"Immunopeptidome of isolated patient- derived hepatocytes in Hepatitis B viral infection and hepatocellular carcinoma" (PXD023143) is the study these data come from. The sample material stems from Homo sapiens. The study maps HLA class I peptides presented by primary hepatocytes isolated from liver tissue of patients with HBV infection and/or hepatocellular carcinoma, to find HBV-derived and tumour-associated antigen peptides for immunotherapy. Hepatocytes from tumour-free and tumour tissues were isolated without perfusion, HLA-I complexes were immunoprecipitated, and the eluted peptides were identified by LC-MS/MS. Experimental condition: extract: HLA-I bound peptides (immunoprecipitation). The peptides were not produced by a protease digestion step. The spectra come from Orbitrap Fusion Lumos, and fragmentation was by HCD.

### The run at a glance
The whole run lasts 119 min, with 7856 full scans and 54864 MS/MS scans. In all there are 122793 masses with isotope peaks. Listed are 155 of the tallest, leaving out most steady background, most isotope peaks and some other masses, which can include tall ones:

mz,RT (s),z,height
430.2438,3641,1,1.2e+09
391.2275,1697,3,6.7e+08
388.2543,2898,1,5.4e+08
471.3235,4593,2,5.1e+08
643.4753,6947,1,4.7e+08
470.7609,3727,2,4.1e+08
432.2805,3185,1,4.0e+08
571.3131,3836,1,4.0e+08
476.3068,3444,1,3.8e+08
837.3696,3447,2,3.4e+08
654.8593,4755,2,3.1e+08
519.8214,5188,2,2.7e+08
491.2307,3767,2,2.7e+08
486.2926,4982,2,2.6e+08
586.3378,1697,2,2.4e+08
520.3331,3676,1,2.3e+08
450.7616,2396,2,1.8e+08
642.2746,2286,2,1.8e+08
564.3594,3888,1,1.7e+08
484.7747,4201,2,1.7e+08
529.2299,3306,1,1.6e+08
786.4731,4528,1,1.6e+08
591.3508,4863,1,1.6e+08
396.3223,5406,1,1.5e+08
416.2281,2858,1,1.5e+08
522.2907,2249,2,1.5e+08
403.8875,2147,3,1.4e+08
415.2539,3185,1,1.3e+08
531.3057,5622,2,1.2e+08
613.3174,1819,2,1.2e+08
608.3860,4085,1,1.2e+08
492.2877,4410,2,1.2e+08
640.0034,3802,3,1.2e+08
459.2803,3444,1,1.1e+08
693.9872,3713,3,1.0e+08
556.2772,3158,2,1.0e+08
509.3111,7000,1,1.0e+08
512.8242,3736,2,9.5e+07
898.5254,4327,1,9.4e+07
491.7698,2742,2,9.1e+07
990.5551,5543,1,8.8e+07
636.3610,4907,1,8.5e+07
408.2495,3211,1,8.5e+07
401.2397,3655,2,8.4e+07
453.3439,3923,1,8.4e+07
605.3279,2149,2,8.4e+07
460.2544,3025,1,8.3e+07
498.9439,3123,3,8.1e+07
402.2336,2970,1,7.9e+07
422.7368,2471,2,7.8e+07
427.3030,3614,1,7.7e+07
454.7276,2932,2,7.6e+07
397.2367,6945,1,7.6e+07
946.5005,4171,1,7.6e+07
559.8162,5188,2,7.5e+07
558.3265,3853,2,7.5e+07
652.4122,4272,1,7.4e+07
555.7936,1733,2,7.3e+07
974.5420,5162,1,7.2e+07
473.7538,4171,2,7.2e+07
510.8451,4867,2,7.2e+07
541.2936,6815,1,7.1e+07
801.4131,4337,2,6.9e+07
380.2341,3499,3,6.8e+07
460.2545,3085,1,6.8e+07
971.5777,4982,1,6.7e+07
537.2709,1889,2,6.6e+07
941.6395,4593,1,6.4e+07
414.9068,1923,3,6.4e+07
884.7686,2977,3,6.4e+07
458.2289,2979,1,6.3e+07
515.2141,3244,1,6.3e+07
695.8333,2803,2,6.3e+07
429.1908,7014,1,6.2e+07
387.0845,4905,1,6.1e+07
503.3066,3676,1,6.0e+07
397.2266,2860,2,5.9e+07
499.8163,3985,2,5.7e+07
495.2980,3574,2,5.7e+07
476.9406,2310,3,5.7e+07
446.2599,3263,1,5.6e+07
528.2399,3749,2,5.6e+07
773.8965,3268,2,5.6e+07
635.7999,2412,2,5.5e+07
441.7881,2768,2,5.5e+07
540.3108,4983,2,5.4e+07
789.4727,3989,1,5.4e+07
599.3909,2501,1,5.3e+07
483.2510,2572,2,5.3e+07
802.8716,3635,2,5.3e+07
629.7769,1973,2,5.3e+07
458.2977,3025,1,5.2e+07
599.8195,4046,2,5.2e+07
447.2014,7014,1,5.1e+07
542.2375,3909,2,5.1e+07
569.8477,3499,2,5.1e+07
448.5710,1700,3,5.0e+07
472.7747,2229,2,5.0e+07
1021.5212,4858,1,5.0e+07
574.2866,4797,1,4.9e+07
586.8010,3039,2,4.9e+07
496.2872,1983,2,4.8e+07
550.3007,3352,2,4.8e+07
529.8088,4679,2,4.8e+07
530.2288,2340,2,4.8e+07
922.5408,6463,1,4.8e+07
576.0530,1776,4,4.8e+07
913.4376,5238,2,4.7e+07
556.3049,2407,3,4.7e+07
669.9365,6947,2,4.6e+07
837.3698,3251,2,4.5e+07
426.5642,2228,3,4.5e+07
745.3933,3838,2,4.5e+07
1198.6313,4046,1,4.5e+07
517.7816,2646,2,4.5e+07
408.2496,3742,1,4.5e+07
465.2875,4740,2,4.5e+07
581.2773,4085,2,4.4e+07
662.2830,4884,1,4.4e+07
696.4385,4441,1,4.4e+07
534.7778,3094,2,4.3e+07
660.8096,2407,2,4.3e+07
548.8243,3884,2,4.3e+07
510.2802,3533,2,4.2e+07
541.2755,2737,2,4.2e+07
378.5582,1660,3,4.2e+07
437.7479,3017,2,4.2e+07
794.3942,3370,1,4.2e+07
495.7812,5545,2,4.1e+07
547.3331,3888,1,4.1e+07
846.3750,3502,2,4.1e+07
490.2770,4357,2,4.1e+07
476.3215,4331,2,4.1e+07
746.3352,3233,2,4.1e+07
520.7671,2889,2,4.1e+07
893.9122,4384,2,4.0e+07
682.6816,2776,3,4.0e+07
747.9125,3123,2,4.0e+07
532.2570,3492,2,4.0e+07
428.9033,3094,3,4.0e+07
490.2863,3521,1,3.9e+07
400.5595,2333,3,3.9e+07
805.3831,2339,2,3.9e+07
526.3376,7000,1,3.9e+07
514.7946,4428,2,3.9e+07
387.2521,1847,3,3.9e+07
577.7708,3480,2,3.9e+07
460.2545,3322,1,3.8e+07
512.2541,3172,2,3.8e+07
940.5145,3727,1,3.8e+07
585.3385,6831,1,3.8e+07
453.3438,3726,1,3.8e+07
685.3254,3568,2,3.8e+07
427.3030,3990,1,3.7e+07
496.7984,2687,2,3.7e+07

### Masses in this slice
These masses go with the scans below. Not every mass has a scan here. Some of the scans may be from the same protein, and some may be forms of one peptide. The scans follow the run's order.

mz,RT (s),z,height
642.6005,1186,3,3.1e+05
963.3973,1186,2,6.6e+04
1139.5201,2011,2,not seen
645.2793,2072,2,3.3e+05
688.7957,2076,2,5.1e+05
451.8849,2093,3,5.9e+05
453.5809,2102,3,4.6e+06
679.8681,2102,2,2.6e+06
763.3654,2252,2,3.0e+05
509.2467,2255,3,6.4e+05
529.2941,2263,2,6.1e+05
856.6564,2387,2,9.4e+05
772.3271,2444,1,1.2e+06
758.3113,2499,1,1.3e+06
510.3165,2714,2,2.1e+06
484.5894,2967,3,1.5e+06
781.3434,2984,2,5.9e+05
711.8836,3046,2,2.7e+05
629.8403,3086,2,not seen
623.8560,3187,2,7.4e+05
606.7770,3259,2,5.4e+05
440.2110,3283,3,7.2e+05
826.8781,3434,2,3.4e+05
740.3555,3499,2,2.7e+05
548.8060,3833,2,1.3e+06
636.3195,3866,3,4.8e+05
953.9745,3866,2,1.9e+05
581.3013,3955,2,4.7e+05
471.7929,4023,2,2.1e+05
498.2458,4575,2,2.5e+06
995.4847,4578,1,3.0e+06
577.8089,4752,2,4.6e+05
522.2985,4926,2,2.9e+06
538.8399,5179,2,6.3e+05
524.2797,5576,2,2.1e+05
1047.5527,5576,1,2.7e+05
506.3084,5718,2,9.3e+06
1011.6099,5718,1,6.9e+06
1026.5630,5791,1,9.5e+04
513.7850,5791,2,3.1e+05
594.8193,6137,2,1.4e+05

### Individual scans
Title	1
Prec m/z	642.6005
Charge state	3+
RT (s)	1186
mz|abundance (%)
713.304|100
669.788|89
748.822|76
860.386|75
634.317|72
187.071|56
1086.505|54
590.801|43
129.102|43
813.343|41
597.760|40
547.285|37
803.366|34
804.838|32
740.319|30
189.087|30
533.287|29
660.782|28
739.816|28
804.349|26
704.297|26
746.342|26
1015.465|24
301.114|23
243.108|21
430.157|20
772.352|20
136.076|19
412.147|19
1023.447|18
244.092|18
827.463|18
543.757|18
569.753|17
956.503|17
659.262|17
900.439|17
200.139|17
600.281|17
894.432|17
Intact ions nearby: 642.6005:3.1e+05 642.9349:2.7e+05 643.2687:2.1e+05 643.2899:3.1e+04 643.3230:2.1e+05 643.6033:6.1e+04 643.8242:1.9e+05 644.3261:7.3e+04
Peak labels: y2+ 243.11 | y8+ 746.34 | y9+ 803.37 | y10+ 860.39 | y11+ 1023.45 | y14++ 597.76 | y16++ 669.79 | y17++ 713.30 | y18++ 748.82 | y19++ 813.34 | b4+ 301.11 | b5+ 430.16 | y16-H2O++ 660.78 | y17-H2O++ 704.30 | y18-H2O++ 739.82 | b5-H2O+ 412.15 | int(GE) 187.07 | int(GGE) 244.09 | imm(Y) 136.08 | y18-H2O++ 13C 740.32
Peptide call: GGGEEASGSGGGYGGGSGKSSHS (probable)

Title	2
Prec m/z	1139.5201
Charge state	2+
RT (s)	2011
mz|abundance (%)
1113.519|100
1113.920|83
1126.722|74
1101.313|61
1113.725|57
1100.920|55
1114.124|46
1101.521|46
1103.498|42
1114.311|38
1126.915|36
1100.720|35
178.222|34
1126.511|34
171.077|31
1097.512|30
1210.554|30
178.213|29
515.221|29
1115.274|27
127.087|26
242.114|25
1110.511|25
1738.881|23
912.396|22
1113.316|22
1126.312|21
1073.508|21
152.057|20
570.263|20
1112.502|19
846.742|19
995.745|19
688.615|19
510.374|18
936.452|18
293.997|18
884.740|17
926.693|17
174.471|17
Peak labels: no ion series assigned
Peptide call: no confident match

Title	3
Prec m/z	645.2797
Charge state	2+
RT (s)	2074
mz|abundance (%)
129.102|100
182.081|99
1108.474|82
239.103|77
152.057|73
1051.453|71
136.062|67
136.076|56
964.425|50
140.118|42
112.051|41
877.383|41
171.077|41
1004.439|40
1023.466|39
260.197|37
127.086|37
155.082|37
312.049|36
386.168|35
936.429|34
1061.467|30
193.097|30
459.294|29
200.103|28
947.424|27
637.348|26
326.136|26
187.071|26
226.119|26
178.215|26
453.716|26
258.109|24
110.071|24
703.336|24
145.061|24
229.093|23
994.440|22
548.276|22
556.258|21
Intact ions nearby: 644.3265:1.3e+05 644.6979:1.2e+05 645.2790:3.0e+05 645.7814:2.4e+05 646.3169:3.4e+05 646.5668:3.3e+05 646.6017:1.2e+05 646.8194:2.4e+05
Peak labels: y1+ 182.08 | y2+ 239.10 | y3+ 326.14 | y9+ 947.42 | y10+ 1004.44 | y11+ 1061.47 | b4+ 229.09 | b8+ 556.26 | b9+ 703.34 | b11+ 877.38 | b12+ 964.43 | b13+ 1051.45 | b14+ 1108.47 | a12+ 936.43 | a13+ 1023.47 | int(SG) 145.06 | imm(Y) 136.08
Peptide call: GGGGGGGRFSSSSGY (secure)

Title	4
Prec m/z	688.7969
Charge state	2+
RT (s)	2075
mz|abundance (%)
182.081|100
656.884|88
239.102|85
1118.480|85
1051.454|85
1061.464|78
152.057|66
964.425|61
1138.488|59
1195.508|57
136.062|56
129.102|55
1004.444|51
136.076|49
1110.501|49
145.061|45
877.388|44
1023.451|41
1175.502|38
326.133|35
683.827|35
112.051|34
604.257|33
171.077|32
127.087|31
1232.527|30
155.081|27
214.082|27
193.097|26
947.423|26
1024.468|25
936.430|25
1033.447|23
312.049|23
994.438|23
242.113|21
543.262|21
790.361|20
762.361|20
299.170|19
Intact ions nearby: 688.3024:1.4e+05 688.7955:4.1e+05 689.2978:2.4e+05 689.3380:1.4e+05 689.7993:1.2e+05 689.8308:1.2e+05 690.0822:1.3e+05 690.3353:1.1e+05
Relative to scan 3, this peptide measures about 87.03 Da heavier. The peaks in common include that scan's y1+, y2+, y3+, y9+, y10+ and y11+. Shifted by that mass: scan 3's b9+ to 790.36 (b10+ here), b11+ to 964.43 (b12+ here), b12+ to 1051.45 (b13+ here), b13+ to 1138.49 (b14+ here), b14+ to 1195.51 (b15+ here).
Peak labels: y1+ 182.08 | y2+ 239.10 | y3+ 326.13 | y9+ 947.42 | y10+ 1004.44 | y11+ 1061.46 | y12+ 1118.48 | y13+ 1175.50 | y14+ 1232.53 | b2+ 145.06 | b10+ 790.36 | b11+ 877.39 | b12+ 964.43 | b13+ 1051.45 | b14+ 1138.49 | b15+ 1195.51 | b13-H2O+ 1033.45 | a10+ 762.36 | a12+ 936.43 | imm(Y) 136.08
Peptide call: SGGGGGGGRFSSSSGY (secure)

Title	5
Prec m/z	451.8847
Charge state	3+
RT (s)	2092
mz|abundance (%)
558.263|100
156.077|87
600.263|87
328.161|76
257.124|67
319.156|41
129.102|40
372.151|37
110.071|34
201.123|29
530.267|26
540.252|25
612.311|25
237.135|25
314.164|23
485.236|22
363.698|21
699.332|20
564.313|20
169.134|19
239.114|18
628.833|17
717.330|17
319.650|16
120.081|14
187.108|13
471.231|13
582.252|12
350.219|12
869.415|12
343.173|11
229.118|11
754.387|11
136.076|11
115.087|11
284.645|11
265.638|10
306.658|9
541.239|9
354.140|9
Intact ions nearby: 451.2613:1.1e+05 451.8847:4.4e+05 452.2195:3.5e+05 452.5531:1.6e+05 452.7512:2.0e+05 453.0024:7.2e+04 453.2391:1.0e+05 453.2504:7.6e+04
Peak labels: y1+ 156.08 | y2+ 257.12 | y3+ 372.15 | y4+ 485.24 | y5+ 600.26 | y6+ 699.33 | b3+ 343.17 | b4+ 471.23 | b5+ 558.26 | b6++ 328.16 | b7+ 754.39 | b8+ 869.42 | y2-H2O+ 239.11 | y3-H2O+ 354.14 | y5-H2O+ 582.25 | b5-H2O+ 540.25 | b5-NH3+ 541.24 | b6-H2O++ 319.16 | b6-NH3++ 319.65 | a5+ 530.27 | int(DI-CO) 201.12 | int(DI) 229.12 | imm(H) 110.07
Peptide call: GERQSPVDIDTH (secure)

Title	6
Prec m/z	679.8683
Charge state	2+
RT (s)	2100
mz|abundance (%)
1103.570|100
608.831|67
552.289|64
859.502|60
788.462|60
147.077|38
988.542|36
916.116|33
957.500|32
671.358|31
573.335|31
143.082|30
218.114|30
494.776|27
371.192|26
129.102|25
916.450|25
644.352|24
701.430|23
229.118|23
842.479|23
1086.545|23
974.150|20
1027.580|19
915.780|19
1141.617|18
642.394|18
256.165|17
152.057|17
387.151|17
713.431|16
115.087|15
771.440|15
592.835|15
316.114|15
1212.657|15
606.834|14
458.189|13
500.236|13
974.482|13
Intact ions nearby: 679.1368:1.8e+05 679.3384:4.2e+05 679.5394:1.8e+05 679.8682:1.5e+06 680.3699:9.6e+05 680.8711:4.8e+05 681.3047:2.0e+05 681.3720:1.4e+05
Peak labels: y1+ 147.08 | y2+ 218.11 | y5+ 573.34 | y6+ 701.43 | y7+ 788.46 | y8+ 859.50 | y9+ 988.54 | y9++ 494.78 | y10+ 1103.57 | y10++ 552.29 | y11++ 608.83 | y12++ 644.35 | b2+ 143.08 | b3+ 256.17 | b4+ 371.19 | b5+ 500.24 | b10+ 1027.58 | b11+ 1141.62 | b12+ 1212.66 | b12++ 606.83 | y7-NH3+ 771.44 | y8-NH3+ 842.48 | y10-NH3+ 1086.55 | a2+ 115.09 | prec-NH3++ 671.36 | int(ID) 229.12 | int(DEA) 316.11
Peptide call: AAIDEASKKLNAQ (secure)

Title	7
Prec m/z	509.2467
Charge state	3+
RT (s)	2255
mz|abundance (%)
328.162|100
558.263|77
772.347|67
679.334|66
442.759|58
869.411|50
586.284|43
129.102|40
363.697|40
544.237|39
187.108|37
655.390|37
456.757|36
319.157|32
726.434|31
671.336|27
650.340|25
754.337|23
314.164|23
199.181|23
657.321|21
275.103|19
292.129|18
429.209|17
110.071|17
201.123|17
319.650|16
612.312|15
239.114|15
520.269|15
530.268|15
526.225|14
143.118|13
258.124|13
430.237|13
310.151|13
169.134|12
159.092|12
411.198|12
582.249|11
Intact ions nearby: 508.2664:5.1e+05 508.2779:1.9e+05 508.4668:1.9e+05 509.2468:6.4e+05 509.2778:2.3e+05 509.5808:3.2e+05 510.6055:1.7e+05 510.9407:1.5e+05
Relative to scan 5, the neutral mass is about 172.09 Da heavier. Recurring here: scan 5's b5+ and b8+. Moved by the same mass: that scan's y1+ to 328.16 (y3+ here), y2+ to 429.21 (y4+ here), y3+ to 544.24 (y5+ here), y4+ to 657.32 (y6+ here), y5+ to 772.35 (y7+ here).
Peak labels: y3+ 328.16 | y4+ 429.21 | y5+ 544.24 | y6+ 657.32 | y7+ 772.35 | b5+ 558.26 | b8+ 869.41 | y3-H2O+ 310.15 | y4-H2O+ 411.20 | y5-H2O+ 526.23 | y7-H2O+ 754.34 | b6-H2O++ 319.16 | b6-NH3++ 319.65 | a5+ 530.27 | int(TH) 239.11 | imm(H) 110.07
Peptide call: GERQSPVDIDTHTA (probable)

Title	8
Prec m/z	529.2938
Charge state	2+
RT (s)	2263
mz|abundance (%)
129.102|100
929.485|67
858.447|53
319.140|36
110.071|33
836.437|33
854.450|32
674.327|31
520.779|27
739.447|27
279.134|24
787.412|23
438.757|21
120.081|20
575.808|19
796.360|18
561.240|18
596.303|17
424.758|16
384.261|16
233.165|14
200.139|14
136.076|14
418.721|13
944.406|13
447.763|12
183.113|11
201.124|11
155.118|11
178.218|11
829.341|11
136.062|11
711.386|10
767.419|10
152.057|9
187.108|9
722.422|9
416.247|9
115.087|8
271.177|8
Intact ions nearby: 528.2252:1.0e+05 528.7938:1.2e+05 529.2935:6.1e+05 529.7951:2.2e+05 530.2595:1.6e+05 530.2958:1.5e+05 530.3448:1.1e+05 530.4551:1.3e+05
Peak labels: y2+ 319.14 | y4+ 561.24 | y5+ 674.33 | y6+ 787.41 | y7+ 858.45 | y8+ 929.49 | b2+ 200.14 | b3+ 271.18 | b4+ 384.26 | b7+ 739.45 | b8++ 438.76 | b2-NH3+ 183.11 | b7-NH3+ 722.42 | prec-NH3++ 520.78 | imm(H) 110.07 | imm(Y) 136.08
Peptide call: KAALLNQHY (secure)

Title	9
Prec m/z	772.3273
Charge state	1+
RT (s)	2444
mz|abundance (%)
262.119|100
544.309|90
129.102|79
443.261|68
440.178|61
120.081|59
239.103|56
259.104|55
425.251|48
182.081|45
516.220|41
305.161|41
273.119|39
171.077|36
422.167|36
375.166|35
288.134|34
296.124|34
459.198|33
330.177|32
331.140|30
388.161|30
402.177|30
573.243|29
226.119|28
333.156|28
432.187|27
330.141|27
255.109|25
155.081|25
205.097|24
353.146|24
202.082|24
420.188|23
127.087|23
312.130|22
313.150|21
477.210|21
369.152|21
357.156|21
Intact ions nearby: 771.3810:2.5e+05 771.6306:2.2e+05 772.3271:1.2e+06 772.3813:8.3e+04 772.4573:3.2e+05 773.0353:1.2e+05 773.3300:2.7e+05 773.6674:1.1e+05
Peak labels: y1+ 182.08 | y2+ 239.10 | y3+ 296.12 | y4+ 353.15 | y5+ 440.18 | b2+ 205.10 | b3+ 262.12 | b4+ 333.16 | b5+ 420.19 | b6+ 477.21 | y5-H2O+ 422.17 | b5-H2O+ 402.18 | b6-H2O+ 459.20 | b7-H2O+ 516.22 | b8-H2O+ 573.24 | a4+ 305.16 | int(SGG) 202.08 | int(SGGG) 259.10 | int(GGAS) 273.12 | imm(F) 120.08
Peptide call: FGGASGGGY (secure)

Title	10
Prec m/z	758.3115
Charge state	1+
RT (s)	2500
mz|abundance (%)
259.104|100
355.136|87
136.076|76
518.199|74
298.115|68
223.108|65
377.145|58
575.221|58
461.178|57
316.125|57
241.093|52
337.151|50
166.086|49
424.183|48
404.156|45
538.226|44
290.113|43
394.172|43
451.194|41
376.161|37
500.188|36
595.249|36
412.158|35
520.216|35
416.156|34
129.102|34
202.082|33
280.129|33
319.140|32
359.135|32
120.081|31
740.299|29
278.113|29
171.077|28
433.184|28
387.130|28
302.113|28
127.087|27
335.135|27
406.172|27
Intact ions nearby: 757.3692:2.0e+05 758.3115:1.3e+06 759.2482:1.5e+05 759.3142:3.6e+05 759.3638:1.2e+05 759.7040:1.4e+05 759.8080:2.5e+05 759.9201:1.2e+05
Peak labels: y1+ 166.09 | y2+ 223.11 | y3+ 280.13 | y4+ 337.15 | y5+ 424.18 | y7+ 538.23 | y8+ 595.25 | b3+ 278.11 | b4+ 335.14 | y4-H2O+ 319.14 | y5-H2O+ 406.17 | y7-H2O+ 520.22 | b5-H2O+ 404.16 | b6-H2O+ 461.18 | b7-H2O+ 518.20 | b8-H2O+ 575.22 | prec-H2O+ 740.30 | int(GGS) 202.08 | int(GGGS) 259.10 | imm(F) 120.08 | imm(Y) 136.08
Peptide call: YGGGSGGGF (secure)

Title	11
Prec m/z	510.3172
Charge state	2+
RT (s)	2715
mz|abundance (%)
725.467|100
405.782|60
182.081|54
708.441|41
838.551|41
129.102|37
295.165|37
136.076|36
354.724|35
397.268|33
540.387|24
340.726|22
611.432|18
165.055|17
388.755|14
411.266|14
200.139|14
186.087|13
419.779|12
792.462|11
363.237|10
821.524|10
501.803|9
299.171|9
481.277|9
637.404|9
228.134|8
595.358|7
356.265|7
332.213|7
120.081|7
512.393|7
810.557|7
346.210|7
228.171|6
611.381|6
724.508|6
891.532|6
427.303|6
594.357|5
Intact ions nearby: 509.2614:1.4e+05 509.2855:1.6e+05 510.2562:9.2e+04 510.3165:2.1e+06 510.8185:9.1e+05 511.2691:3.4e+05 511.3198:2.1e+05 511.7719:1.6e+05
Peak labels: y1+ 182.08 | y2+ 295.17 | y7+ 792.46 | y8+ 891.53 | b2+ 228.17 | b3+ 356.27 | b4+ 427.30 | b5+ 540.39 | b7+ 725.47 | b7++ 363.24 | b8+ 838.55 | b8++ 419.78 | b7-NH3+ 708.44 | b7-NH3++ 354.72 | b8-NH3+ 821.52 | b8-NH3++ 411.27 | a5+ 512.39 | a8+ 810.56 | prec-NH3++ 501.80 | int(AN) 186.09 | int(KA) 200.14 | int(NL) 228.13 | int(IAN) 299.17 | imm(Y) 136.08
Peptide call: KVKAIANLY (secure)

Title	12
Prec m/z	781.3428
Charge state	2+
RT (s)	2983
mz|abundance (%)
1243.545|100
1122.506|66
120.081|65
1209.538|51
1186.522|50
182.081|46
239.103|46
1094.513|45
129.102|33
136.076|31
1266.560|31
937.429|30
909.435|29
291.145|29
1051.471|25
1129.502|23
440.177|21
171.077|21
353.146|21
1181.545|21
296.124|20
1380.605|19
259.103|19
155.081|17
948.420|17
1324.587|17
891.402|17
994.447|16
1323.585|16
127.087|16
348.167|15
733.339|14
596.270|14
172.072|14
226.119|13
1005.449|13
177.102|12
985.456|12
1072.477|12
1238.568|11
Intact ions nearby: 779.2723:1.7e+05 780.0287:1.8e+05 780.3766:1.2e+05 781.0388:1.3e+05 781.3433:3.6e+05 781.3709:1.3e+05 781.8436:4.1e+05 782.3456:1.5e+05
Compared with scan 9, the neutral mass is about 789.35 Da heavier. The peaks in common include scan 9's y1+, y2+, y3+, y4+ and y5+. Shifted by that mass: that scan's b2+ to 994.45 (b12+ here), b3+ to 1051.47 (b13+ here), b4+ to 1122.51 (b14+ here), b5+ to 1209.54 (b15+ here), b6+ to 1266.56 (b16+ here).
Peak labels: y1+ 182.08 | y2+ 239.10 | y3+ 296.12 | y4+ 353.15 | y5+ 440.18 | y11+ 985.46 | y12+ 1072.48 | y13+ 1129.50 | y14+ 1186.52 | y15+ 1243.55 | b3+ 172.07 | b9+ 733.34 | b11+ 937.43 | b12+ 994.45 | b13+ 1051.47 | b14+ 1122.51 | b15+ 1209.54 | b16+ 1266.56 | b17+ 1323.59 | b18+ 1380.61 | b15-H2O++ 596.27 | a11+ 909.44 | a14+ 1094.51 | a15+ 1181.55 | a16+ 1238.57 | int(GGGS) 259.10 | imm(F) 120.08 | imm(Y) 136.08 | b17+ 13C 1324.59
Peptide call: GGGFGGGSRGFGGASGGGY (secure)

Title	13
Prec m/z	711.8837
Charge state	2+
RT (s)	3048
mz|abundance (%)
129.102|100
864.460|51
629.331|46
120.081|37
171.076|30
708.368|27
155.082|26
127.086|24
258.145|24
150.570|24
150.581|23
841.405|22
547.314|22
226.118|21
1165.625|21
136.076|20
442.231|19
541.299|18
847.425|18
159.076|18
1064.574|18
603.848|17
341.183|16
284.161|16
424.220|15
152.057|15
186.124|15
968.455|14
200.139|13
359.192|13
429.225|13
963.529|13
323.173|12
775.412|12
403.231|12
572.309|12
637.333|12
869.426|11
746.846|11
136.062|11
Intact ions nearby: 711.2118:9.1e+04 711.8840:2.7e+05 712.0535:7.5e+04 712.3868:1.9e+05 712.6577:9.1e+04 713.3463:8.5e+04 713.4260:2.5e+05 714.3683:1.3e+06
Peak labels: y4+ 403.23 | y6+ 637.33 | y7+ 708.37 | y9+ 864.46 | y10+ 963.53 | y11+ 1064.57 | y12+ 1165.63 | b2+ 159.08 | b3+ 258.15 | b4+ 359.19 | y9-NH3+ 847.43 | y9-NH3++ 424.22 | b4-H2O+ 341.18 | b5-H2O+ 442.23 | b6-H2O+ 541.30 | imm(Y) 136.08
Peptide call: TGVTTVGVAYAAKNA (secure)

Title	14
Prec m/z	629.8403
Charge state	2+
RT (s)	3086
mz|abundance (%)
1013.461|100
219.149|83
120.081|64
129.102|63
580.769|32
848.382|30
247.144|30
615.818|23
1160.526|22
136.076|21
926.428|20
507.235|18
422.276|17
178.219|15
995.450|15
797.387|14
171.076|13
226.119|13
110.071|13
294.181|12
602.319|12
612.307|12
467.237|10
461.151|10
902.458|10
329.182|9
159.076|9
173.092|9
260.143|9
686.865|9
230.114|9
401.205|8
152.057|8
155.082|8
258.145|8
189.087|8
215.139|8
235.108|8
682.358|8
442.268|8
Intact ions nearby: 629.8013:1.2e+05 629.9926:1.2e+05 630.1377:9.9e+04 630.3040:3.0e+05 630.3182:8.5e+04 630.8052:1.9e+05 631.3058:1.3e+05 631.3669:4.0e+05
Peak labels: no ion series assigned
Peptide call: no confident match
Part of the spectrum fits: VFSEDEMKKF (2+), giving b2+ 247.14 | y2+ 294.18 | y3+ 422.28 | y5+ 682.36 | y6+ 797.39 | y7+ 926.43 | y8+ 1013.46 | y9+ 1160.53

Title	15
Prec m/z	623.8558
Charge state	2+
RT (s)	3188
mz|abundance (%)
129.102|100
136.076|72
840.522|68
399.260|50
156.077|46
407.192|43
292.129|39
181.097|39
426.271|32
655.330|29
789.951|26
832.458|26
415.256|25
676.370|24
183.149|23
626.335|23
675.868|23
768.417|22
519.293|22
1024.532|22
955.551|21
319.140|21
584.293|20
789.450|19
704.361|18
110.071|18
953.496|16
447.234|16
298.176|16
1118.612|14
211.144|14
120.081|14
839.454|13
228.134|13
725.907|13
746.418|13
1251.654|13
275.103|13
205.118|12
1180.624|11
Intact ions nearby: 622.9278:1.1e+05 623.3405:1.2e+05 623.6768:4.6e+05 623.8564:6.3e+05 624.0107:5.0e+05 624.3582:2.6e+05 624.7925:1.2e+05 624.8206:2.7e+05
Peak labels: y2+ 205.12 | y4+ 415.26 | y8+ 840.52 | y9+ 955.55 | y10+ 1118.61 | b3+ 407.19 | b6+ 704.36 | b7+ 832.46 | a6+ 676.37 | int(PSL) 298.18 | int(PSLK) 426.27 | imm(Y) 136.08
Peptide call: KYDPSLKPLSV (secure)
Probably co-isolated: YQKVVAGVANALAHKYH (3+), giving y1+ 156.08 | b2+ 292.13 | y2+ 319.14 | y3+ 447.23 | b4+ 519.29 | y4+ 584.29 | y5+ 655.33 | b7+ 746.42 | y6+ 768.42 | y7+ 839.45 | y8+ 953.50 | y9+ 1024.53 | y11+ 1180.62 | y12+ 1251.65

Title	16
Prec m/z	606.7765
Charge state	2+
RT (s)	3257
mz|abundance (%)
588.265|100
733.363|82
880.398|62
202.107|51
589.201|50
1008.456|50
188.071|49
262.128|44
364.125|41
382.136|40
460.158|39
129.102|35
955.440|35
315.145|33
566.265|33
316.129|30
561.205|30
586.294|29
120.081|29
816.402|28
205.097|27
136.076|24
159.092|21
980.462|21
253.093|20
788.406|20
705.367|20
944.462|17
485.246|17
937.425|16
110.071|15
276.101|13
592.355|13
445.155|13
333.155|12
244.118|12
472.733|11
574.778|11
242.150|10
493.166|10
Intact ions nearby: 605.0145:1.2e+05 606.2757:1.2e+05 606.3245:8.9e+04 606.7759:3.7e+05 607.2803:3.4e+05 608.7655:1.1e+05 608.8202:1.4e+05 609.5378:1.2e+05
Peak labels: y1+ 205.10 | y2+ 333.16 | b4+ 485.25 | b5+ 586.29 | b6+ 733.36 | b7+ 880.40 | b8+ 1008.46 | y2-H2O+ 315.15 | y2-NH3+ 316.13 | b7-CH4SO+ 816.40 | b8-CH4SO+ 944.46 | a6+ 705.37 | a8+ 980.46 | prec-CH4SO++ 574.78 | imm(F) 120.08 | imm(W) 159.09
Peptide call: RAQETFM[Oxidation]QW (secure)

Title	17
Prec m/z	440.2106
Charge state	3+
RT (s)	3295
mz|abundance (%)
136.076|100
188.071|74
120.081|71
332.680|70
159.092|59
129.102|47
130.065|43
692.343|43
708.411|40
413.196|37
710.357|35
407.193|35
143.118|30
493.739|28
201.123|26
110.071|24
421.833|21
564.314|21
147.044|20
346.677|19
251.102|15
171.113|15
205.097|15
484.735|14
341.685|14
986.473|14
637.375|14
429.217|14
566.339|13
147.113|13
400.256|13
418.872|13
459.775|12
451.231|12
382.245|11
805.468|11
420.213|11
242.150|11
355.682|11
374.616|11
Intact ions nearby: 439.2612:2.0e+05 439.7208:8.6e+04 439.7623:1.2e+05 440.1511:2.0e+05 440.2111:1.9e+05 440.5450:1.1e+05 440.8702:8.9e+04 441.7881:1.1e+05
Peak labels: y1+ 205.10 | b6+ 710.36 | b6++ 355.68 | b7++ 429.22 | b8+ 986.47 | b8++ 493.74 | b6-H2O+ 692.34 | b6-H2O++ 346.68 | b7-H2O++ 420.21 | b8-H2O++ 484.74 | imm(H) 110.07 | imm(F) 120.08 | imm(W) 159.09
Peptide call: ESLRSHFEQW (probable)

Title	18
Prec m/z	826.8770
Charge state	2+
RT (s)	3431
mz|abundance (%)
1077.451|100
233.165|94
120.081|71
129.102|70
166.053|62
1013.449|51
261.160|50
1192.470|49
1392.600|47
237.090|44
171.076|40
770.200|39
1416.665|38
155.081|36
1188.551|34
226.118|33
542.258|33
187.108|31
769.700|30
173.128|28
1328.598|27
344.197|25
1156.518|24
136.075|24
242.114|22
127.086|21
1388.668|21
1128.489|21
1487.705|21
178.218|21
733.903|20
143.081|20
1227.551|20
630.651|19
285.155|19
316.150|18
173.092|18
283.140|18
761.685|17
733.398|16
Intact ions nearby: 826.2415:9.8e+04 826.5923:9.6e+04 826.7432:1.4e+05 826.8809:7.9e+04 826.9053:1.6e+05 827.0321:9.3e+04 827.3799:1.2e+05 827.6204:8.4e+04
Peak labels: y1+ 166.05 | y2+ 237.09 | y9+ 1077.45 | y10+ 1192.47 | y12+ 1392.60 | b2+ 261.16 | b10+ 1188.55 | b12+ 1416.67 | b13+ 1487.71 | y2-CH4SO+ 173.09 | y9-CH4SO+ 1013.45 | y11-CH4SO+ 1227.55 | y12-CH4SO+ 1328.60 | b3-H2O+ 344.20 | a2+ 233.17 | a12+ 1388.67 | int(TVD) 316.15 | imm(F) 120.08
Peptide call: FITVDPERDDVEAM[Oxidation] (probable)

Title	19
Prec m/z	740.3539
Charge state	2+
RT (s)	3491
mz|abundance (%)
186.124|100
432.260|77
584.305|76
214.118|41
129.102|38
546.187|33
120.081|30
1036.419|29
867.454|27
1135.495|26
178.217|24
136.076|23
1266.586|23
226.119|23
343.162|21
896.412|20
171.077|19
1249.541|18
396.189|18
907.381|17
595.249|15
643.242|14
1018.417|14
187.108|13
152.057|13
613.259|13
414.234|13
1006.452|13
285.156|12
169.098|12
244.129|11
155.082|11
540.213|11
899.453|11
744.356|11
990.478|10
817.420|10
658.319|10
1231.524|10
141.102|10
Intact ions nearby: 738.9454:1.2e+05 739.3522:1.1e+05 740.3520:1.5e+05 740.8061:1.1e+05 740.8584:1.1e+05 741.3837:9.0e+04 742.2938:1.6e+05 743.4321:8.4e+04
Peak labels: y9+ 990.48 | y11+ 1266.59 | b2+ 214.12 | b3+ 343.16 | b11+ 1249.54 | b11-H2O+ 1231.52 | a2+ 186.12 | int(DKAV) 414.23 | imm(F) 120.08
Peptide call: NVEFDDSQDKAVL (favoured)

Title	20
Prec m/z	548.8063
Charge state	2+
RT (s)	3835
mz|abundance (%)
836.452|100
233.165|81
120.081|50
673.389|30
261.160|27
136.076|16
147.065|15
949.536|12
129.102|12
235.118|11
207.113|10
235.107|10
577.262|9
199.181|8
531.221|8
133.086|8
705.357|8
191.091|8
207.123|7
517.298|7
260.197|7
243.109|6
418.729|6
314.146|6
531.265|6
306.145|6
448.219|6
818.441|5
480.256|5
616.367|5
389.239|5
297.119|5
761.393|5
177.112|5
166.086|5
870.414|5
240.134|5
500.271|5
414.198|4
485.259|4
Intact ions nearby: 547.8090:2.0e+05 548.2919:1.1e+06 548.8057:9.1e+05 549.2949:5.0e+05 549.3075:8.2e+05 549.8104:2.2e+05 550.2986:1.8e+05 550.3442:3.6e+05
Peak labels: y2+ 260.20 | y3+ 389.24 | y4+ 517.30 | y5+ 616.37 | y6+ 673.39 | y7+ 836.45 | y7++ 418.73 | y8+ 949.54 | b2+ 261.16 | y4-NH3+ 500.27 | y7-H2O+ 818.44 | a2+ 233.17 | int(GVQE) 414.20 | int(YGVQ) 448.22 | imm(F) 120.08 | imm(Y) 136.08
Peptide call: FLYGVQEKL (secure)

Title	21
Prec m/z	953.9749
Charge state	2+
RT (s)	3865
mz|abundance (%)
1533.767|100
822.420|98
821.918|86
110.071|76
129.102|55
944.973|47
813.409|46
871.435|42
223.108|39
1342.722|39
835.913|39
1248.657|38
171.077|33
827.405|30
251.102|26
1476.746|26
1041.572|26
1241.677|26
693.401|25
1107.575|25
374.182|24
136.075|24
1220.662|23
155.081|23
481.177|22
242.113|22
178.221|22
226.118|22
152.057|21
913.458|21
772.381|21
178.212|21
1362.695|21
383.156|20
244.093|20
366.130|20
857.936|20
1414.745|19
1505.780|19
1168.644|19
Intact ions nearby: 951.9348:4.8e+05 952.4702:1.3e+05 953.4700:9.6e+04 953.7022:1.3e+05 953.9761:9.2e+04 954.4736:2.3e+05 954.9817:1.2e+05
Peak labels: y3+ 374.18 | y7+ 772.38 | y11+ 1241.68 | y12+ 1342.72 | b2+ 251.10 | b3+ 366.13 | b11+ 1248.66 | b12+ 1362.70 | b13+ 1476.75 | b14+ 1533.77 | b15++ 835.91 | b16++ 871.44 | b15-NH3++ 827.41 | a2+ 223.11 | a11+ 1220.66 | a14+ 1505.78 | prec-H2O++ 944.97 | int(DQ) 244.09 | imm(H) 110.07 | imm(Y) 136.08
Peptide call: SYDQATSLRILNNGHAF (secure)

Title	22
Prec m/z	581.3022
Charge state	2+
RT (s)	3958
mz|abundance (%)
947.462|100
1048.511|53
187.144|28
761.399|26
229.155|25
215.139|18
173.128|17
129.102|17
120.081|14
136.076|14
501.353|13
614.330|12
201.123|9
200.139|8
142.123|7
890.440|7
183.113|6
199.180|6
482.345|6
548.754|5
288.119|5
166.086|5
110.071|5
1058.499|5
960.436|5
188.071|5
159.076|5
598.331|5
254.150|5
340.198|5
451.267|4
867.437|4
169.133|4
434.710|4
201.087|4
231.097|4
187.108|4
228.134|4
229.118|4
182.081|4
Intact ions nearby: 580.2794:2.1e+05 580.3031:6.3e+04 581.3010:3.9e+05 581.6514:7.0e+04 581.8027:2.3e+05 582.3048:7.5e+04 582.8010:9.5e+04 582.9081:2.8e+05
Peak labels: y1+ 182.08 | y3+ 451.27 | y4+ 614.33 | y5+ 761.40 | y6+ 890.44 | y7+ 947.46 | y8+ 1048.51 | b2+ 215.14 | b7+ 867.44 | b3-H2O+ 254.15 | a2+ 187.14 | int(TG) 159.08 | int(TGE) 288.12 | imm(F) 120.08 | imm(Y) 136.08
Peptide call: ITGEFYRIY (secure)

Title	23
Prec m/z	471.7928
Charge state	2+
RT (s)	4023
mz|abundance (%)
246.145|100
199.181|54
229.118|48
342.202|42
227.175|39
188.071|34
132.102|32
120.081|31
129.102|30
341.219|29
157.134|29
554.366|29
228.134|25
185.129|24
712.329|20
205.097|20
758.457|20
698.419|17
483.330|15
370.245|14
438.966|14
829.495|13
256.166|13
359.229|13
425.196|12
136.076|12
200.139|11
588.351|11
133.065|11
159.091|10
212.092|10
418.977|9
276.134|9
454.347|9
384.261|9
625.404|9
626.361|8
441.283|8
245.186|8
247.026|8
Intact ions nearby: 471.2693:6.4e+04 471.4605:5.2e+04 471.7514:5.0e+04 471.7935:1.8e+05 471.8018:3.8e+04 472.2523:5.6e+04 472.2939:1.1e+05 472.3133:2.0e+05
Peak labels: y1+ 205.10 | y2+ 276.13 | y5+ 588.35 | y7+ 758.46 | y8+ 829.50 | b2+ 185.13 | b3+ 256.17 | b5+ 483.33 | b6+ 554.37 | a2+ 157.13 | int(AAVK) 370.25 | int(KAIA) 384.26 | imm(W) 159.09
Peptide call: LAAVKAIAW (secure)

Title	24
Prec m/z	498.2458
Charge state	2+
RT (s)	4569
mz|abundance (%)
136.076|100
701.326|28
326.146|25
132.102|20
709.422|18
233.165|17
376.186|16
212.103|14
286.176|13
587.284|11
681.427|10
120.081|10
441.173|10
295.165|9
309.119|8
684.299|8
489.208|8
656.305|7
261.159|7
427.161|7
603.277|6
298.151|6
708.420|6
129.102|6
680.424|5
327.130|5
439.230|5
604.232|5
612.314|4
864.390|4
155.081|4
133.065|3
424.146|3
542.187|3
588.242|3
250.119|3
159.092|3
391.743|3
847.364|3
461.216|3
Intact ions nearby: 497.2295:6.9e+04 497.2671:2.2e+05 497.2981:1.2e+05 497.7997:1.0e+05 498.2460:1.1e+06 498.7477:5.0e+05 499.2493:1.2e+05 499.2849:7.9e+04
Peak labels: y1+ 132.10 | y2+ 295.17 | b2+ 261.16 | b3+ 376.19 | b5+ 587.28 | b6+ 701.33 | b7+ 864.39 | y5-NH3+ 603.28 | b6-NH3+ 684.30 | b7-NH3+ 847.36 | a2+ 233.17 | int(PN) 212.10 | int(PNN) 326.15 | int(DPN) 327.13 | int(DPNN) 441.17 | int(PNNY) 489.21 | imm(F) 120.08 | imm(Y) 136.08
Peptide call: IFDPNNYL (secure)

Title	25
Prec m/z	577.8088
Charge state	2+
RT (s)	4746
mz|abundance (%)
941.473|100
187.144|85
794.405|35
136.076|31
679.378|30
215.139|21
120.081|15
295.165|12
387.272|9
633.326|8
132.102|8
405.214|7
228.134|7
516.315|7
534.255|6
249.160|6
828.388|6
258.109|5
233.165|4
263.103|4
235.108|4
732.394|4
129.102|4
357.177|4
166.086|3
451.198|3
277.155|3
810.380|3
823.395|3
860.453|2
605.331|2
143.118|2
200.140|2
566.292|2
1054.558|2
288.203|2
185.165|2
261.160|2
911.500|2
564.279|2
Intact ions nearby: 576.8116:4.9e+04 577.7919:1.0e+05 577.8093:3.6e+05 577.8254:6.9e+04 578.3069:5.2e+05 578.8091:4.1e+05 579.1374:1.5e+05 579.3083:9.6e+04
Peak labels: y1+ 132.10 | y2+ 295.17 | b2+ 277.16 | b3+ 405.21 | b4+ 534.26 | b5+ 633.33 | b6+ 732.39 | b7+ 860.45 | a2+ 249.16 | a5+ 605.33 | imm(Y) 136.08
Peptide call: YIQEVVQYI (secure)

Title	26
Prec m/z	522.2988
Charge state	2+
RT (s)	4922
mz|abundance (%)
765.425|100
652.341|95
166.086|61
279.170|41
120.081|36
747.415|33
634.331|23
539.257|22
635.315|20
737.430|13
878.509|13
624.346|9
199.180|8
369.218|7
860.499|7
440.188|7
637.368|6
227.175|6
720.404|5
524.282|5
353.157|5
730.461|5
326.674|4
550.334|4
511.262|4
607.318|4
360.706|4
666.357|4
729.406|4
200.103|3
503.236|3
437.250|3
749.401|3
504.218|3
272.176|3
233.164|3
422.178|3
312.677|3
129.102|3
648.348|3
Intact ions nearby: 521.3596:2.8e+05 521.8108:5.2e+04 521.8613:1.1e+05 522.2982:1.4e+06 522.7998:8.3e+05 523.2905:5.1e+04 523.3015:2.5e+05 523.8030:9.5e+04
Peak labels: y1+ 166.09 | y2+ 279.17 | b3+ 353.16 | b4+ 440.19 | b5+ 539.26 | b6+ 652.34 | b6++ 326.67 | b7+ 765.43 | b8+ 878.51 | b4-H2O+ 422.18 | b6-H2O+ 634.33 | b6-NH3+ 635.32 | b7-H2O+ 747.42 | b8-H2O+ 860.50 | a5+ 511.26 | a6+ 624.35 | a7+ 737.43 | int(LI-CO) 199.18 | int(LI) 227.18 | int(HSVL) 437.25 | imm(F) 120.08
Peptide call: QSHSVLILF (secure)

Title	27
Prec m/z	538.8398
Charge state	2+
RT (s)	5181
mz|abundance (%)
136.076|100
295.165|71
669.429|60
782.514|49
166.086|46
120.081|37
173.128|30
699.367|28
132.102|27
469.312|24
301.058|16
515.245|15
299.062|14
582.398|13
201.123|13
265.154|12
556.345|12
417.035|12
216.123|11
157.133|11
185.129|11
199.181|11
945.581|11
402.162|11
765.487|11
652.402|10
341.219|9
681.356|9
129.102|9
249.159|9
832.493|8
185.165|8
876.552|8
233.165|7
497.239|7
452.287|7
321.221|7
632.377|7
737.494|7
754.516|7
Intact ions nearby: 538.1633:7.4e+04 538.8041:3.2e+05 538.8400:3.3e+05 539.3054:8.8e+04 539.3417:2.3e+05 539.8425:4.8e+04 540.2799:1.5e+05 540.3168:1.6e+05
Peak labels: y1+ 132.10 | y2+ 295.17 | y7+ 876.55 | b2+ 201.12 | b5+ 556.35 | b6+ 669.43 | b7+ 782.51 | b8+ 945.58 | b6-NH3+ 652.40 | b7-NH3+ 765.49 | a2+ 173.13 | a7+ 754.52 | int(NLI) 341.22 | int(LLKN) 469.31 | imm(Y) 136.08
Peptide call: SLLKNLIYL (secure)

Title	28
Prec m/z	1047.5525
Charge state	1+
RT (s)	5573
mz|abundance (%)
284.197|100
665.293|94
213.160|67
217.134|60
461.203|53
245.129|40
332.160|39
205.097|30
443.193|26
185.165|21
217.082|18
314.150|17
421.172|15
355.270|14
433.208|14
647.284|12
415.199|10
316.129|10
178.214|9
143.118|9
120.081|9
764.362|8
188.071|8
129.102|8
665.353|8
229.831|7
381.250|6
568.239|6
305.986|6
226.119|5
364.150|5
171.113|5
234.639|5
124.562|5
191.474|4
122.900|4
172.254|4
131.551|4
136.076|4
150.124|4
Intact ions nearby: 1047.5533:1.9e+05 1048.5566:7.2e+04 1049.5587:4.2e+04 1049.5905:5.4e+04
Peak labels: y1+ 205.10 | y3+ 421.17 | y4+ 568.24 | y5+ 665.29 | y6+ 764.36 | b2+ 213.16 | b3+ 284.20 | y2-H2O+ 316.13 | y5-H2O+ 647.28 | a2+ 185.17 | int(VA-CO) 143.12 | int(VA) 171.11 | int(SE) 217.08 | int(PF-CO) 217.13 | int(PF) 245.13 | int(PFS-H2O) 314.15 | int(PFS) 332.16 | int(FSE) 364.15 | int(PFSE) 461.20 | imm(F) 120.08
Peptide call: IVAVPFSEW (secure)

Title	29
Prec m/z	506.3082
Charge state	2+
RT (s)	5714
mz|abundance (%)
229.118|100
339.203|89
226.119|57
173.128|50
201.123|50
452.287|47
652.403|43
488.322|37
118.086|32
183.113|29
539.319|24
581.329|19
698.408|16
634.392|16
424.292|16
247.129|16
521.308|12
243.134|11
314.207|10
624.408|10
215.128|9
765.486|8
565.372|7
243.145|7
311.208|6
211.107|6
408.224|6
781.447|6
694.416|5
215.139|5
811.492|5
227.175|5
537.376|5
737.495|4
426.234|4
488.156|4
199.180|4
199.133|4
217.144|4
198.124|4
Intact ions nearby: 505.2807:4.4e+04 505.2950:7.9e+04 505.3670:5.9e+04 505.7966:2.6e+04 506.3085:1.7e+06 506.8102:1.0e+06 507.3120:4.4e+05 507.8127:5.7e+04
Peak labels: y1+ 118.09 | y2+ 247.13 | y6+ 698.41 | y7+ 811.49 | b2+ 201.12 | b3+ 314.21 | b5+ 539.32 | b6+ 652.40 | b7+ 765.49 | y2-H2O+ 229.12 | b2-H2O+ 183.11 | b5-H2O+ 521.31 | b6-H2O+ 634.39 | a2+ 173.13 | a6+ 624.41 | a7+ 737.50 | int(PQ-CO) 198.12 | int(LL-CO) 199.18 | int(IE-CO) 215.14 | int(PQ) 226.12 | int(LL) 227.18 | int(IE) 243.13 | int(LPQ) 339.20 | int(LLPQ) 452.29 | int(PQLIE) 581.33
Peptide call: SLLPQLIEV (secure)

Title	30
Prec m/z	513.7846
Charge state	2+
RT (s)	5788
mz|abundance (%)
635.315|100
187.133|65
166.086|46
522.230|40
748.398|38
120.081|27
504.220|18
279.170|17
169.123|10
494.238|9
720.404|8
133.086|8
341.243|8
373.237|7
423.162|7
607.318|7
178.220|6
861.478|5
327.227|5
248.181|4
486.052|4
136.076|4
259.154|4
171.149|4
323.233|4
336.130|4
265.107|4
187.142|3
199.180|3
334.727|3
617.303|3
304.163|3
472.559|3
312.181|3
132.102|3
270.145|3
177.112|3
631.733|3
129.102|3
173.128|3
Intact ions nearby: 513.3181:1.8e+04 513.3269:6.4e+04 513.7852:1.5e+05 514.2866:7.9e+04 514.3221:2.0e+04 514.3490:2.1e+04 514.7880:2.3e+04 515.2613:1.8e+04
Relative to scan 26, this peptide measures about 17.03 Da lighter. Recurring here: scan 26's y1+ and y2+. Moved by the same mass: that scan's b3+ to 336.13, b4+ to 423.16, b5+ to 522.23, b6+ to 635.32, b7+ to 748.40.
Peak labels: y1+ 166.09 | y2+ 279.17 | b3+ 336.13 | b4+ 423.16 | b5+ 522.23 | b6+ 635.32 | b7+ 748.40 | b8+ 861.48 | b5-H2O+ 504.22 | b6-H2O+ 617.30 | a5+ 494.24 | a6+ 607.32 | a7+ 720.40 | imm(F) 120.08
Peptide call: [Gln->pyro-Glu]-QSHSVLILF (secure)

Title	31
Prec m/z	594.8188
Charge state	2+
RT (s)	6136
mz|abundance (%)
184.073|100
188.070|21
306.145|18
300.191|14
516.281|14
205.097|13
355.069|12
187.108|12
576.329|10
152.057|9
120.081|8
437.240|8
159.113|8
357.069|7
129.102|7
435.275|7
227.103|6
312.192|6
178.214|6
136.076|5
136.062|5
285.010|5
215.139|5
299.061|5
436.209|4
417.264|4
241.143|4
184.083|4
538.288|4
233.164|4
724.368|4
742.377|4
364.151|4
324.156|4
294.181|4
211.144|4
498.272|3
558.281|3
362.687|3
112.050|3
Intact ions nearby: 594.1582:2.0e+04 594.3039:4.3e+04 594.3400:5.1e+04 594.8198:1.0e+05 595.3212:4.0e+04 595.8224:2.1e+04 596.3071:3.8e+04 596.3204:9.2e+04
Peak labels: y1+ 205.10 | y2+ 306.15 | y4+ 516.28 | y6+ 742.38 | b2+ 187.11 | b3+ 300.19 | y4-H2O+ 498.27 | y6-H2O+ 724.37 | a2+ 159.11 | int(PLT-H2O) 294.18 | int(PLT) 312.19 | int(PEP) 324.16 | int(PEPL) 437.24 | int(PEPLT) 538.29 | imm(F) 120.08
Peptide call: SVLFPEPLTW (secure)

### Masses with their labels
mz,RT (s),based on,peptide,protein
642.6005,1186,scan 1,GGGEEASGSGGGYGGGSGKSSHS,"KRT9 (or a close relative), a contaminant"
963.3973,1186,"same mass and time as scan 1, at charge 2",GGGEEASGSGGGYGGGSGKSSHS,"KRT9 (or a close relative), a contaminant"
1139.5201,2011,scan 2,unknown,-
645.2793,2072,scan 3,GGGGGGGRFSSSSGY,"KRT9 (or a close relative), a contaminant"
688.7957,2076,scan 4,SGGGGGGGRFSSSSGY,"KRT9 (or a close relative), a contaminant"
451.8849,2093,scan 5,GERQSPVDIDTH,CA2
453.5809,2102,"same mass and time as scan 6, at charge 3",AAIDEASKKLNAQ,"APOA1 of Bos taurus, a contaminant"
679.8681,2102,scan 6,AAIDEASKKLNAQ,"APOA1 of Bos taurus, a contaminant"
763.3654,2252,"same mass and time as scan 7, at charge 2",GERQSPVDIDTHTA,CA2
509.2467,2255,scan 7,GERQSPVDIDTHTA,CA2
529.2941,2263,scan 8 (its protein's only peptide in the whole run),KAALLNQHY,EPRS1 (rests on one peptide)
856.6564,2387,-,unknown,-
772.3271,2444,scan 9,FGGASGGGY,"KRT9 (or a close relative), a contaminant"
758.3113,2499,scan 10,YGGGSGGGF,"KRT9 (or a close relative), a contaminant"
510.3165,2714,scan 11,KVKAIANLY,RANGAP1
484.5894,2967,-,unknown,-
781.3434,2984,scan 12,GGGFGGGSRGFGGASGGGY,"KRT9 (or a close relative), a contaminant"
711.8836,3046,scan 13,TGVTTVGVAYAAKNA,UQCRFS1P1 (or a close relative)
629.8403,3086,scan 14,unknown,-
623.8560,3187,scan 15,KYDPSLKPLSV,CA2
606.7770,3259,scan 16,RAQETFM[Oxidation]QW,ABHD2
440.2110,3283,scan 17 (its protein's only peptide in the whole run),ESLRSHFEQW,HNRNPA1 (or a close relative) (rests on one peptide)
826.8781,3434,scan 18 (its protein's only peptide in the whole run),FITVDPERDDVEAM[Oxidation],SCO2 (rests on one peptide)
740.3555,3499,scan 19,NVEFDDSQDKAVL (uncertain),"CA2, if the peptide is right"
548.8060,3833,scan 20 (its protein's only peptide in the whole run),FLYGVQEKL,PPP1R13B (rests on one peptide)
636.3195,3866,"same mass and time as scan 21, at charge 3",SYDQATSLRILNNGHAF,CA2
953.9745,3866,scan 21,SYDQATSLRILNNGHAF,CA2
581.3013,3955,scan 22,ITGEFYRIY,PLPP3
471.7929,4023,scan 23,LAAVKAIAW,FZR1
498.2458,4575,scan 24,IFDPNNYL,APOB
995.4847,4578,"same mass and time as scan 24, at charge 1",IFDPNNYL,APOB
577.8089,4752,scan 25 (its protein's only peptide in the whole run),YIQEVVQYI,PLCB1 (rests on one peptide)
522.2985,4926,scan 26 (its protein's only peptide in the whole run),QSHSVLILF,MASP1 (rests on one peptide)
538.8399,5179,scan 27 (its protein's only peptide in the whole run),SLLKNLIYL,LRRC70 (rests on one peptide)
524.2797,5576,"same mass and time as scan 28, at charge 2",IVAVPFSEW,NCOA4
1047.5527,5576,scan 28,IVAVPFSEW,NCOA4
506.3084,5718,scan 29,SLLPQLIEV,APOB
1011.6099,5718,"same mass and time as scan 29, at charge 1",SLLPQLIEV,APOB
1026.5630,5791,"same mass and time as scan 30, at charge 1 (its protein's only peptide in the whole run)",[Gln->pyro-Glu]-QSHSVLILF,MASP1 (rests on one peptide)
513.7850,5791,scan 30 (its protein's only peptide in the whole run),[Gln->pyro-Glu]-QSHSVLILF,MASP1 (rests on one peptide)
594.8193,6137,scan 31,SVLFPEPLTW,ABHD2

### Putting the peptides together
- Scans 1, 3, 4, 9, 10 and 12: 6 peptides of Keratin, type I cytoskeletal 9 (KRT9, P35527), a common contaminant. These scans cover residues 38-53, 73-81, 87-105 and 601-623 of its 623 residues.
- Scans 5, 7, 15 and 21: 4 peptides of Carbonic anhydrase 2 (CA2, P00918). These scans cover residues 25-66 of its 260 residues. Scan 19 may belong here too.
- Scans 16 and 31: 2 peptides of Monoacylglycerol lipase ABHD2 (ABHD2, P08910). These scans cover residues 241-249 and 383-392 of its 425 residues.
- Scans 24 and 29: 2 peptides of Apolipoprotein B-100 (APOB, P04114). These scans cover residues 365-373 and 660-667 of its 4563 residues.